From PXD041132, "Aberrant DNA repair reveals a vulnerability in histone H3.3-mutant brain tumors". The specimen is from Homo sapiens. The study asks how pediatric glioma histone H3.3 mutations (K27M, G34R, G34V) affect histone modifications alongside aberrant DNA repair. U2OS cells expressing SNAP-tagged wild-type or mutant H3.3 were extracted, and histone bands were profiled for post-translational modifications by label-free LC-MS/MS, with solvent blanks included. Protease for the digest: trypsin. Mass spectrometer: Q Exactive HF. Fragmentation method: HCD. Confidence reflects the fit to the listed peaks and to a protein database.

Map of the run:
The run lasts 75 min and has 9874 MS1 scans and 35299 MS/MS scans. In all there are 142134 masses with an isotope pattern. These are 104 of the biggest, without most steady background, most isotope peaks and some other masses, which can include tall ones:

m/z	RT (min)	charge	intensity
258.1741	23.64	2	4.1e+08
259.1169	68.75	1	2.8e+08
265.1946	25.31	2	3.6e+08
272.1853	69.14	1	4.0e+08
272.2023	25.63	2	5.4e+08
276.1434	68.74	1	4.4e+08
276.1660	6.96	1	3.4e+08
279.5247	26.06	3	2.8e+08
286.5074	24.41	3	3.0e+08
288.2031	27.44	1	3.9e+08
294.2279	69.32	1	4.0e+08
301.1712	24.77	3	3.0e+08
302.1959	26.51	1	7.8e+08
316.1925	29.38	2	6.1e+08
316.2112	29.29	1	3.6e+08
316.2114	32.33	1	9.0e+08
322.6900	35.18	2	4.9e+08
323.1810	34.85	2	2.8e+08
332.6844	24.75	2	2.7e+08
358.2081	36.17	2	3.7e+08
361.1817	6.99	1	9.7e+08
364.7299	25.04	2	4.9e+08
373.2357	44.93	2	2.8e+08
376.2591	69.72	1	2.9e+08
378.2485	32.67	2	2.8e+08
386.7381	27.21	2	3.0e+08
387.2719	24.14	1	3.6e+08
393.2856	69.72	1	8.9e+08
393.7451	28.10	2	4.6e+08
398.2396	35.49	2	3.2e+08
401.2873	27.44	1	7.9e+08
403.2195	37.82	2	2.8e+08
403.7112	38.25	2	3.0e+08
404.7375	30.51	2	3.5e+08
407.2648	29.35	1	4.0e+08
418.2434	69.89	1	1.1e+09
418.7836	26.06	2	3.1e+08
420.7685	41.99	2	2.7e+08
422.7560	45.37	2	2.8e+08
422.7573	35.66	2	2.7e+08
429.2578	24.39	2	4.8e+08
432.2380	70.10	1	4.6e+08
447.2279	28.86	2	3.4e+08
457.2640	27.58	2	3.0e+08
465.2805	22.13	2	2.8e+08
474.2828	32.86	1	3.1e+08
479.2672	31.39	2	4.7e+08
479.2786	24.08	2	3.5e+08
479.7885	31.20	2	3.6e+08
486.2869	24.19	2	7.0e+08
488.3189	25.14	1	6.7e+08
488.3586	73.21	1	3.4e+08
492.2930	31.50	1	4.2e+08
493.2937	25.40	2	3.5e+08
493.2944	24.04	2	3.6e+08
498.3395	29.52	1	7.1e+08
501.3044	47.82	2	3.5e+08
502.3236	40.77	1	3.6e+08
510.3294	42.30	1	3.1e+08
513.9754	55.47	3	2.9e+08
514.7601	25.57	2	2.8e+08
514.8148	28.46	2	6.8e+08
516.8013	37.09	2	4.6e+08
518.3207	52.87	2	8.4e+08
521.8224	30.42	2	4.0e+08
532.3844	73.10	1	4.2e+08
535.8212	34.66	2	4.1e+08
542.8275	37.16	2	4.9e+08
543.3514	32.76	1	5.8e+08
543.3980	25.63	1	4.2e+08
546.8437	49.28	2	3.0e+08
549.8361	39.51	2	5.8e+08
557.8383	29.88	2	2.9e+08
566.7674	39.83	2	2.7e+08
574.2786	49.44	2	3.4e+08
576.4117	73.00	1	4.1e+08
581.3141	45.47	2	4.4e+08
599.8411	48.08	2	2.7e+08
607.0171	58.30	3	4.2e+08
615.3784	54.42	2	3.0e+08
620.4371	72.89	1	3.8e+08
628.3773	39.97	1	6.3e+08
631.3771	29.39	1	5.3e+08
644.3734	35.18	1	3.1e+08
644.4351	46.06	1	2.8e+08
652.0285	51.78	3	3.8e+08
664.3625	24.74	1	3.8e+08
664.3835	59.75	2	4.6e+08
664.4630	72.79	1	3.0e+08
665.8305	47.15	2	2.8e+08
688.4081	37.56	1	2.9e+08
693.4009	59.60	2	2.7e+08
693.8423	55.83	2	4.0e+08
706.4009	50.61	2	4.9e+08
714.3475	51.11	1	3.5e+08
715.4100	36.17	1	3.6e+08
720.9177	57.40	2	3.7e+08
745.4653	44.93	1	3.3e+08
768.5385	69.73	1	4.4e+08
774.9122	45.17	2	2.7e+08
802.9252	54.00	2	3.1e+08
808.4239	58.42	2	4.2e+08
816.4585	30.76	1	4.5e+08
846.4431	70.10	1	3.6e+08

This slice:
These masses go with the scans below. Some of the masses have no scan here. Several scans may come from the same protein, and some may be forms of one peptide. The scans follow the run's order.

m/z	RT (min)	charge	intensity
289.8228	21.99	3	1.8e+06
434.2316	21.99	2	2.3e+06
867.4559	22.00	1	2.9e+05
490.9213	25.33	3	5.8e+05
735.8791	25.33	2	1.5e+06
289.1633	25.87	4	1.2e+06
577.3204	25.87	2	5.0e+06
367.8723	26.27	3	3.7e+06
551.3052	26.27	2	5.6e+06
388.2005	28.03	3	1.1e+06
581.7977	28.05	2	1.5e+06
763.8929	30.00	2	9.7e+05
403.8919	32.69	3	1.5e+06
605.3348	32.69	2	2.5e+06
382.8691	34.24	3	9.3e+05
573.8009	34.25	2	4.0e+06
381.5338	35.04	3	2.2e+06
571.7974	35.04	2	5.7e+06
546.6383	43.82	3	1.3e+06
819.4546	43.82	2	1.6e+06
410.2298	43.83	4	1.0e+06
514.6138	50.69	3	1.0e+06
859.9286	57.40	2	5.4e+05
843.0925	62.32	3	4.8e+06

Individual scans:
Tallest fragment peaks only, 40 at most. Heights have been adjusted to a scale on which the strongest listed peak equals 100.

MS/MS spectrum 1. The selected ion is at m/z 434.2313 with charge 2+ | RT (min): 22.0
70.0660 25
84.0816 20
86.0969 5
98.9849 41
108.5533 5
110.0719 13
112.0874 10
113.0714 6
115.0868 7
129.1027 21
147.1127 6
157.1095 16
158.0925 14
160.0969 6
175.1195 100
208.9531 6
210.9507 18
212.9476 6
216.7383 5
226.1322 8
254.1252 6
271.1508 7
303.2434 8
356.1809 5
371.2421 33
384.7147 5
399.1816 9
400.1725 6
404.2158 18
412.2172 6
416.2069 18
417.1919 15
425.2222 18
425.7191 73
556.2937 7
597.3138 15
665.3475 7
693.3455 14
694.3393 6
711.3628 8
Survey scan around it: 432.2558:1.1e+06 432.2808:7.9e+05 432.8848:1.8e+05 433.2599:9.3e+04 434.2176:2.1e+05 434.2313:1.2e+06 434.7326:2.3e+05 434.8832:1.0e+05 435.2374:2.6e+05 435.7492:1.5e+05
Assigned peaks: 70.0660 [Imm-P]; 110.0719 [Imm-H]; 112.0874 [Imm-R-NH3]; 157.1095 [y1-H2O]; 158.0925 [y1-NH3]; 175.1195 [y1]; 254.1252 [b2-NH3]; 271.1508 [b2]; 356.1809 [y6^2]; 425.2222 [prec-H2O^2]; 425.7191 [prec-NH3^2]; 556.2937 [b5]; 597.3138 [y5]; 665.3475 [a6]; 693.3455 [b6]; 694.3393 [y6-NH3]; 711.3628 [y6]
ID: RNPTSHR, 0.95

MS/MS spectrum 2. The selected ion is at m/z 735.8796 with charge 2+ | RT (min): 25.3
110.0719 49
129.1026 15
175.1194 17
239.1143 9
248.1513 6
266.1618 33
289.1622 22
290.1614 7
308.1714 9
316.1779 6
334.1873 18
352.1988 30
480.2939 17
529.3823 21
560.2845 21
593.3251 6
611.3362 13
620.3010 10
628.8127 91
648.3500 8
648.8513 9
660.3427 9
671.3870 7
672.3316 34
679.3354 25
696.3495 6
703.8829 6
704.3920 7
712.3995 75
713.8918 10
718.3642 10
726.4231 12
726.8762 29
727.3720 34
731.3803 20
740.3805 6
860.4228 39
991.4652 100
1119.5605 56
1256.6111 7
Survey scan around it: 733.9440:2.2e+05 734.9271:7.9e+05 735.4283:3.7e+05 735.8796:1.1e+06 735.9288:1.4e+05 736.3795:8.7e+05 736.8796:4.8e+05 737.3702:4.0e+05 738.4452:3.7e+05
Assigned peaks: 110.0719 [Imm-H]; 175.1194 [y1]; 239.1143 [TH internal]; 266.1618 [HK internal]; 289.1622 [y2]; 334.1873 [b3-H2O]; 352.1988 [b3]; 480.2939 [b4]; 560.2845 [y9^2]; 593.3251 [b5-H2O]; 611.3362 [b5]; 620.3010 [y10-NH3^2]; 628.8127 [y10^2]; 660.3427 [y5]; 679.3354 [y11^2]; 726.8762 [prec-H2O^2]; 727.3720 [prec-NH3^2]; 731.3803 [y6]; 740.3805 [b6]; 860.4228 [y7]; 991.4652 [y8]; 1119.5605 [y9]; 1256.6111 [y10]
ID: LTHKMEANKENR, 0.99

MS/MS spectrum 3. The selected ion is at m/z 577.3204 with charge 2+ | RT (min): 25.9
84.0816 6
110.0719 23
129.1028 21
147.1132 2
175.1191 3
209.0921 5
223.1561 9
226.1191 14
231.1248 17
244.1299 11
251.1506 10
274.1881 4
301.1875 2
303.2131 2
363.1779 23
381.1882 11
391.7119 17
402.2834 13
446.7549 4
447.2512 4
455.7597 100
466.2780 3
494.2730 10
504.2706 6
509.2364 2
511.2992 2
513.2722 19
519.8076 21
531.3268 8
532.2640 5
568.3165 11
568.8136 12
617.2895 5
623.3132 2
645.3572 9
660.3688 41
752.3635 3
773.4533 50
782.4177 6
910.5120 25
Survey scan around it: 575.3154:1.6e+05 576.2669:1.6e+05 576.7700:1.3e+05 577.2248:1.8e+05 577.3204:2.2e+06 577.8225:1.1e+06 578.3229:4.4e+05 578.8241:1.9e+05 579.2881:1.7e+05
Assigned peaks: 84.0816 [Imm-K-NH3]; 110.0719 [Imm-H]; 129.1028 [y1-H2O]; 147.1132 [y1]; 223.1561 [HI-CO internal]; 226.1191 [b2-H2O]; 244.1299 [b2]; 251.1506 [HI internal]; 303.2131 [y2]; 363.1779 [b3-H2O]; 381.1882 [b3]; 402.2834 [y3]; 446.7549 [y7-H2O^2]; 447.2512 [y7-NH3^2]; 455.7597 [y7^2]; 466.2780 [a4]; 494.2730 [b4]; 504.2706 [b8^2]; 509.2364 [HIEE internal]; 511.2992 [y8-NH3^2]; 519.8076 [y8^2]; 531.3268 [y4]; 568.3165 [prec-H2O^2]; 568.8136 [prec-NH3^2]; 623.3132 [b5]; 660.3688 [y5]; 752.3635 [b6]; 773.4533 [y6]; 910.5120 [y7]
ID: DKHIEEVRK, 0.99

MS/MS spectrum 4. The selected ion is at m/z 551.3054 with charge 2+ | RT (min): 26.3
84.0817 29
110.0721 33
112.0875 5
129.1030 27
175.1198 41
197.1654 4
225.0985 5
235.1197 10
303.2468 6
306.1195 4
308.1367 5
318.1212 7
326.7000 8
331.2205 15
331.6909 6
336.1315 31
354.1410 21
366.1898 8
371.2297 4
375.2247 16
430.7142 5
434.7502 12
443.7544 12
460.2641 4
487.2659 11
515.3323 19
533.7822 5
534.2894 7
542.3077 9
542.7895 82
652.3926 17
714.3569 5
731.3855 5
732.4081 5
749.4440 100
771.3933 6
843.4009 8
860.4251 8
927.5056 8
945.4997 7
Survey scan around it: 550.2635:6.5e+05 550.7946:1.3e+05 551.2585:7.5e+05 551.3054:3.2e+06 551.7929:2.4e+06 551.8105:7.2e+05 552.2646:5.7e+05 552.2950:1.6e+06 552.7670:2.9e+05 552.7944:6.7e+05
Assigned peaks: 84.0817 [Imm-K-NH3]; 112.0875 [Imm-R-NH3]; 175.1198 [y1]; 331.2205 [y2]; 366.1898 [y6^2]; 371.2297 [b3]; 430.7142 [y7^2]; 460.2641 [y3]; 487.2659 [y8^2]; 542.3077 [prec-H2O^2]; 542.7895 [prec-NH3^2]; 714.3569 [y6-NH3]; 731.3855 [y6]; 771.3933 [b7]; 843.4009 [y7-NH3]; 860.4251 [y7]; 927.5056 [b8]
ID: KLEAAEERR, 0.99

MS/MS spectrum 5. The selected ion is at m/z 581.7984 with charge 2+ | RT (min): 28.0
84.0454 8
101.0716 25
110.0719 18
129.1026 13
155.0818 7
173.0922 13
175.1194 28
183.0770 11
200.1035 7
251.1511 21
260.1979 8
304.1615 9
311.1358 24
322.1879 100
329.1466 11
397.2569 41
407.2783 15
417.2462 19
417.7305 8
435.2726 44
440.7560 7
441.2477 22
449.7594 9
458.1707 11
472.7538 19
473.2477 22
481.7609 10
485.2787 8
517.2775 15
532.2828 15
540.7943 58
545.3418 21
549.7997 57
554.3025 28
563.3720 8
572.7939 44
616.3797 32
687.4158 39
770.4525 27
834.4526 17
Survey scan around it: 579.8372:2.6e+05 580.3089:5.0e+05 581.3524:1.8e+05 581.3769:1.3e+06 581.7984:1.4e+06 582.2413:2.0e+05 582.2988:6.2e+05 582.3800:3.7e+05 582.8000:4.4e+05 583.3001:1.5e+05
Assigned peaks: 84.0454 [Imm-E-H2O]; 101.0716 [Imm-Q]; 173.0922 [a2]; 175.1194 [y1]; 183.0770 [b2-H2O]; 304.1615 [y2]; 311.1358 [b3-H2O]; 329.1466 [b3]; 417.2462 [y3]; 417.7305 [y7^2]; 449.7594 [y8-CH4SO^2]; 458.1707 [b4-H2O]; 472.7538 [y8-H2O^2]; 473.2477 [y8-NH3^2]; 481.7609 [y8^2]; 485.2787 [y9-CH4SO^2]; 517.2775 [y9^2]; 545.3418 [y4]; 549.7997 [prec-CH4SO^2]; 572.7939 [prec-H2O^2]; 616.3797 [y5]; 687.4158 [y6]; 770.4525 [y7-CH4SO]; 834.4526 [y7]
ID: EAQM(ox)AAKLER, 0.99

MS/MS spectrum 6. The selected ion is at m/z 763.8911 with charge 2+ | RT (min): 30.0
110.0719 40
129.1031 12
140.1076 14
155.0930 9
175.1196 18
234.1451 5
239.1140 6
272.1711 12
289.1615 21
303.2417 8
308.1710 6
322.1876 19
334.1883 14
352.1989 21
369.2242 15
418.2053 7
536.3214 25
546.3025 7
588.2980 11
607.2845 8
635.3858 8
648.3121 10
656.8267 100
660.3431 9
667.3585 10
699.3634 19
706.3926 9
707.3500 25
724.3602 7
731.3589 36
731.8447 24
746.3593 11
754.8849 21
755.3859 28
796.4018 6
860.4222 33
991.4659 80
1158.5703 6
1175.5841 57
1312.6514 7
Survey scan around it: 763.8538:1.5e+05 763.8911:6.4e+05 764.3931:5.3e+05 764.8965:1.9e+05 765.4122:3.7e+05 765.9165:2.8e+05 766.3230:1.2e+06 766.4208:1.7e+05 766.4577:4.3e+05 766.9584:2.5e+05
Against scan 2, the neutral mass is about 56.02 Da heavier. Recurring here: that scan's b3, y1, y2, y5, y7 and y8. Shifted by that mass, divided by the ion's charge: scan 2's b4 to 536.3214, b5 to 667.3585, b6 to 796.4018, y9 to 1175.5841, y9^2 to 588.2980.
Assigned peaks: 110.0719 [Imm-H]; 175.1196 [y1]; 239.1140 [TH internal]; 289.1615 [y2]; 322.1876 [HK(prop) internal]; 334.1883 [b3-H2O]; 352.1989 [b3]; 418.2053 [y3]; 536.3214 [b4]; 546.3025 [y4]; 588.2980 [y9^2]; 648.3121 [y10-NH3^2]; 656.8267 [y10^2]; 660.3431 [y5]; 667.3585 [b5]; 707.3500 [y11^2]; 754.8849 [prec-H2O^2]; 755.3859 [prec-NH3^2]; 796.4018 [b6]; 860.4222 [y7]; 991.4659 [y8]; 1158.5703 [y9-NH3]; 1175.5841 [y9]; 1312.6514 [y10]
ID: LTHK(prop)MEANKENR, 0.90

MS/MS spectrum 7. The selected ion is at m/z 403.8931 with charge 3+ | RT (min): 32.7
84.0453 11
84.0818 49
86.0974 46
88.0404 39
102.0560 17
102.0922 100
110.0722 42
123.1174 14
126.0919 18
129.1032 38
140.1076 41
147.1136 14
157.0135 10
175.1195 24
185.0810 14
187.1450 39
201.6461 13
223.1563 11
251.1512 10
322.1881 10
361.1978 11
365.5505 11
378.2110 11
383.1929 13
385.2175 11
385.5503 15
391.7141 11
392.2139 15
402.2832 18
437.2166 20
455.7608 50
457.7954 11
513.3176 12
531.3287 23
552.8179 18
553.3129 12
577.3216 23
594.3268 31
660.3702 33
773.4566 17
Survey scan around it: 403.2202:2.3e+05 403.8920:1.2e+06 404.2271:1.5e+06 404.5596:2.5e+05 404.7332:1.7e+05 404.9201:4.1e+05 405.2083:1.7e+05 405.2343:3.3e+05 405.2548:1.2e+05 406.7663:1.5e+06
Relative to scan 3, this peptide measures about 56.03 Da heavier. The peaks in common include scan 3's y1, y3, y4, y5, y6 and y7^2. Shifted by that mass: that scan's b3 to 437.2166.
Assigned peaks: 84.0453 [Imm-E-H2O]; 84.0818 [Imm-K-NH3]; 86.0974 [Imm-L/I]; 88.0404 [a1]; 102.0560 [Imm-E]; 110.0722 [Imm-H]; 129.1032 [y1-H2O]; 147.1136 [y1]; 201.6461 [y3^2]; 365.5505 [y8^3]; 402.2832 [y3]; 437.2166 [b3]; 455.7608 [y7^2]; 513.3176 [y4-H2O]; 531.3287 [y4]; 660.3702 [y5]; 773.4566 [y6]
ID: DK(prop)HIEEVRK, 0.90

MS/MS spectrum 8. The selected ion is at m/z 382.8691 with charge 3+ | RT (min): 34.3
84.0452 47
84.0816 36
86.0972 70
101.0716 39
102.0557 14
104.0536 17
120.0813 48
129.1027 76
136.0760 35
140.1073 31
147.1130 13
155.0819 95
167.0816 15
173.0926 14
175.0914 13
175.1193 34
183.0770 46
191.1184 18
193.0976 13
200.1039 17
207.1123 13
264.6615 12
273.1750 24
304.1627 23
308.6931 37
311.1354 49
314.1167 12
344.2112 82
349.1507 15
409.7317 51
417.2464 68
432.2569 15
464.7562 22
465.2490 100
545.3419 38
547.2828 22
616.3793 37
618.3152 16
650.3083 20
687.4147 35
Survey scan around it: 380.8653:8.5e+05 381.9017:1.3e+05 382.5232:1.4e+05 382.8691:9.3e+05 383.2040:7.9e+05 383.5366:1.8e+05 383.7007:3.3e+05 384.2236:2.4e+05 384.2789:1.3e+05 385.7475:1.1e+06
Compared with scan 5, this peptide measures about 16.00 Da lighter. Shared peaks include that scan's y1, y2, y3, y4, y5 and y6. Moved by the same mass, divided by the ion's charge: scan 5's y7^2 to 409.7317.
Assigned peaks: 84.0452 [Imm-E-H2O]; 84.0816 [Imm-K-NH3]; 86.0972 [Imm-L/I]; 101.0716 [Imm-Q]; 102.0557 [a1]; 104.0536 [Imm-M]; 173.0926 [a2]; 175.1193 [y1]; 183.0770 [b2-H2O]; 200.1039 [AQ internal]; 264.6615 [y4-NH3^2]; 273.1750 [y4^2]; 304.1627 [y2]; 308.6931 [y5^2]; 311.1354 [b3-H2O]; 344.2112 [y6^2]; 409.7317 [y7^2]; 417.2464 [y3]; 464.7562 [y8-H2O^2]; 465.2490 [y8-NH3^2]; 545.3419 [y4]; 616.3793 [y5]; 687.4147 [y6]
ID: EAQMAAKLER, 0.99

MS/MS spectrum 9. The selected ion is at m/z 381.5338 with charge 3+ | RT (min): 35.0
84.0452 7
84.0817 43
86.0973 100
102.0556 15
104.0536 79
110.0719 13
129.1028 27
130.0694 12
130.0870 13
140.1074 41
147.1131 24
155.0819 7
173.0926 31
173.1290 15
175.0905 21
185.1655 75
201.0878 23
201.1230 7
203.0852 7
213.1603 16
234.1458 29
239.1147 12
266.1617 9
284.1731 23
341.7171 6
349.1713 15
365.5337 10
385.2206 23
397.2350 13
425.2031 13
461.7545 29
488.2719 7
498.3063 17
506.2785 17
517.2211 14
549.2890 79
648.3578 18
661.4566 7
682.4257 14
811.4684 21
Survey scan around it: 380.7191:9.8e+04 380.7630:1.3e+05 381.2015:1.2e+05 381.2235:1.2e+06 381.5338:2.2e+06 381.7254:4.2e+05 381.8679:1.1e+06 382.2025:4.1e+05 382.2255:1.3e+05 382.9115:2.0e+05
Assigned peaks: 84.0452 [Imm-E-H2O]; 84.0817 [Imm-K-NH3]; 86.0973 [Imm-L/I]; 102.0556 [Imm-E]; 104.0536 [Imm-M]; 110.0719 [Imm-H]; 129.1028 [y1-H2O]; 130.0870 [y1-NH3]; 147.1131 [y1]; 173.0926 [AE-CO internal]; 175.0905 [a2]; 201.0878 [AE internal]; 203.0852 [b2]; 239.1147 [TH internal]; 266.1617 [y2-H2O]; 284.1731 [y2]; 341.7171 [y5^2]; 385.2206 [y3]; 397.2350 [y6-H2O^2]; 461.7545 [y7-H2O^2]; 498.3063 [y4]; 506.2785 [y8^2]; 682.4257 [y5]; 811.4684 [y6]
ID: MAEEK(prop)LTHK, 0.90

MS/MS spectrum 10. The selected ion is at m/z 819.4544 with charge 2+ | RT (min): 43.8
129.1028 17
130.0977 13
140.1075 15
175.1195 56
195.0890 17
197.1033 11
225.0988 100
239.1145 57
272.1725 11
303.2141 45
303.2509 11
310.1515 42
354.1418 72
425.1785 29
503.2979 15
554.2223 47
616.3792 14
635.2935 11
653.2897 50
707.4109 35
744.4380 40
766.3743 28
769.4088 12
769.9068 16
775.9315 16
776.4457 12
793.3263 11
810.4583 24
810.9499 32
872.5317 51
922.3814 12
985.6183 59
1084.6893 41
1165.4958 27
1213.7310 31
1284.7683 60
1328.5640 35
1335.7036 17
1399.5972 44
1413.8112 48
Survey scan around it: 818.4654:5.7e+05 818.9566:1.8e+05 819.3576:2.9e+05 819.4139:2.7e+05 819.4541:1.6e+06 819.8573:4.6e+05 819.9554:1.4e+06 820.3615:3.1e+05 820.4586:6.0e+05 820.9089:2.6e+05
Assigned peaks: 175.1195 [y1]; 197.1033 [a2]; 225.0988 [b2]; 303.2141 [y2]; 354.1418 [b3]; 425.1785 [b4]; 503.2979 [y4]; 554.2223 [b5]; 616.3792 [y5]; 653.2897 [b6]; 707.4109 [y12^2]; 744.4380 [y6]; 766.3743 [b7]; 775.9315 [y13^2]; 872.5317 [y7]; 985.6183 [y8]; 1084.6893 [y9]; 1213.7310 [y10]; 1284.7683 [y11]; 1335.7036 [b12]; 1413.8112 [y12]
ID: SHEAEVLKQLAEKR, 0.99

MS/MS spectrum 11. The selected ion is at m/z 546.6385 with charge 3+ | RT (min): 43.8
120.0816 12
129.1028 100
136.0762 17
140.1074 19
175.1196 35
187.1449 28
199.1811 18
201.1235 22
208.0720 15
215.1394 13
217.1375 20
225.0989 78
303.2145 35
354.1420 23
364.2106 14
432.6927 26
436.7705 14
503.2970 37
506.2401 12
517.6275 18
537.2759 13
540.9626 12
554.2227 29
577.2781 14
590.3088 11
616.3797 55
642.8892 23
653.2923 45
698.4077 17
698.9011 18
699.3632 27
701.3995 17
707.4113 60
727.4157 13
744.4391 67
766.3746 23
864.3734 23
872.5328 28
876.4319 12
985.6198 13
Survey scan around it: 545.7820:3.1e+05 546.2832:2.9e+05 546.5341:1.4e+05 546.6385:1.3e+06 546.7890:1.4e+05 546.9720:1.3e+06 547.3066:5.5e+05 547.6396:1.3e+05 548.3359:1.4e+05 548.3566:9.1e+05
Same neutral mass as scan 10, at another charge and at about the same time. The peaks in common include that scan's y1, y2, y4, y5, y6, y7, y8 and y12^2.
Assigned peaks: 175.1196 [y1]; 225.0989 [b2]; 303.2145 [y2]; 354.1420 [b3]; 364.2106 [y6-NH3^2]; 436.7705 [y7^2]; 503.2970 [y4]; 517.6275 [y13^3]; 540.9626 [prec-NH3^3]; 554.2227 [b5]; 616.3797 [y5]; 642.8892 [y11^2]; 653.2923 [b6]; 698.4077 [y12-H2O^2]; 698.9011 [y12-NH3^2]; 707.4113 [y12^2]; 727.4157 [y6-NH3]; 744.4391 [y6]; 766.3746 [b7]; 872.5328 [y7]; 985.6198 [y8]
ID: SHEAEVLKQLAEKR, 0.99

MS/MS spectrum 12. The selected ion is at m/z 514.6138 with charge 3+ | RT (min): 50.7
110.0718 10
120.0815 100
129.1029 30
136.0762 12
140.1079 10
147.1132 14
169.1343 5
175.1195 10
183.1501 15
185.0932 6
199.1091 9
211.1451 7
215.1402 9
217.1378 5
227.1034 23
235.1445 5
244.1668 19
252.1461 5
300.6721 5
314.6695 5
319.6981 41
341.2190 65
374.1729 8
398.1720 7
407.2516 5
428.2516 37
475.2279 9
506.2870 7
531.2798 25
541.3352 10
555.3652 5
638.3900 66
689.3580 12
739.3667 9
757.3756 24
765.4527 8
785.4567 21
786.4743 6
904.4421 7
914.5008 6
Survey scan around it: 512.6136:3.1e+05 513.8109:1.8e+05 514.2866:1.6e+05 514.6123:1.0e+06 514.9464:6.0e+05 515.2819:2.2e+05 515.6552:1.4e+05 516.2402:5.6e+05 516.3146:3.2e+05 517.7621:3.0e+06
Assigned peaks: 120.0815 [Imm-F]; 129.1029 [y1-H2O]; 147.1132 [y1]; 183.1501 [PL-CO internal]; 185.0932 [SP internal]; 199.1091 [b2-NH3]; 211.1451 [PL internal]; 227.1034 [PE internal]; 244.1668 [y2]; 314.6695 [b6^2]; 319.6981 [y6^2]; 341.2190 [y3]; 374.1729 [PEF internal]; 428.2516 [y4]; 531.2798 [b5]; 541.3352 [y5]; 638.3900 [y6]; 689.3580 [b13-H2O^2]; 739.3667 [b7-H2O]; 757.3756 [b7]; 785.4567 [y7]; 904.4421 [b8]; 914.5008 [y8]
ID: SKESVPEFPLSPPK, 0.99

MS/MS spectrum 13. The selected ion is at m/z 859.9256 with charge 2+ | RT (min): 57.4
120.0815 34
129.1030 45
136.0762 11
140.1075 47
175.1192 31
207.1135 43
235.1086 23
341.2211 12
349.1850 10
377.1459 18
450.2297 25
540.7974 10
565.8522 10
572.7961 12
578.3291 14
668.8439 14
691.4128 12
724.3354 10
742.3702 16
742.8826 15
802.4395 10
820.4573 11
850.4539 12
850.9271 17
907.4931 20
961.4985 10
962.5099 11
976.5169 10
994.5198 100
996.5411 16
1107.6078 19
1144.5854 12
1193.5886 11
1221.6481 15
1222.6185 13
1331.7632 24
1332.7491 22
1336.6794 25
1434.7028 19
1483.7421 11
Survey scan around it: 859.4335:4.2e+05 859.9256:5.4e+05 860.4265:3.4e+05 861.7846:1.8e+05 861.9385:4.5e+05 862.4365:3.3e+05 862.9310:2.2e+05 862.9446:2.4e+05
Assigned peaks: 120.0815 [Imm-F]; 175.1192 [y1]; 207.1135 [a2]; 235.1086 [b2]; 349.1850 [y3]; 377.1459 [FDN internal]; 450.2297 [y4]; 578.3291 [y5]; 668.8439 [y12^2]; 691.4128 [y6]; 724.3354 [b6]; 742.3702 [y13^2]; 802.4395 [y7-H2O]; 820.4573 [y7]; 907.4931 [y8]; 976.5169 [y9-H2O]; 994.5198 [y9]; 1107.6078 [y10]; 1221.6481 [y11]; 1336.6794 [y12]; 1483.7421 [y13]
ID: SFFDNISSELKTSSR selected as M+1, 0.99

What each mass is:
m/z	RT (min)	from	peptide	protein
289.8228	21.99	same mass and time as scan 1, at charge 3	RNPTSHR	LSM14B
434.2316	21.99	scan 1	RNPTSHR	LSM14B
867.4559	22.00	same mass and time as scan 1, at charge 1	RNPTSHR	LSM14B
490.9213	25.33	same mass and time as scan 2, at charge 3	LTHKMEANKENR	STMN1
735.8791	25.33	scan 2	LTHKMEANKENR	STMN1
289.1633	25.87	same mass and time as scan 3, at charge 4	DKHIEEVRK	STMN1
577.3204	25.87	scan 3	DKHIEEVRK	STMN1
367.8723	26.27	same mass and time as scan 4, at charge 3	KLEAAEERR	STMN1 (or a close relative)
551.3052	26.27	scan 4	KLEAAEERR	STMN1 (or a close relative)
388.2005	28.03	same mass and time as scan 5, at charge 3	EAQM(ox)AAKLER	STMN1
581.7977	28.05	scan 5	EAQM(ox)AAKLER	STMN1
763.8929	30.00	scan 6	LTHK(prop)MEANKENR	STMN1
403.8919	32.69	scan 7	DK(prop)HIEEVRK	STMN1
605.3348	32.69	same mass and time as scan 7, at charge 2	DK(prop)HIEEVRK	STMN1
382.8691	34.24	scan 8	EAQMAAKLER	STMN1
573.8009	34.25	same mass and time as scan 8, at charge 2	EAQMAAKLER	STMN1
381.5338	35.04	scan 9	MAEEK(prop)LTHK	STMN1
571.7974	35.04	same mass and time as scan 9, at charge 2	MAEEK(prop)LTHK	STMN1
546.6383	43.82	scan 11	SHEAEVLKQLAEKR	STMN1
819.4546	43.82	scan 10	SHEAEVLKQLAEKR	STMN1
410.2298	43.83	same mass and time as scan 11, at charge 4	SHEAEVLKQLAEKR	STMN1
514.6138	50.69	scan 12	SKESVPEFPLSPPK	STMN1
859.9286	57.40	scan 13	SFFDNISSELKTSSR selected as M+1	LSM14B
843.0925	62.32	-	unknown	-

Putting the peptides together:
- Scans 1 and 13: 2 peptides of Protein LSM14 homolog B (LSM14B, Q9BX40). These scans cover residues 317-331 and 373-379 of its 385 residues.
- Scans 2, 3, 4, 5, 6, 7, 8, 9, 10, 11 and 12: 7 peptides of Stathmin (STMN1, P16949). These scans cover residues 28-41, 53-61, 63-76, 96-122 and 127-135 of its 149 residues. 1 of the peptides could also come from a close relative.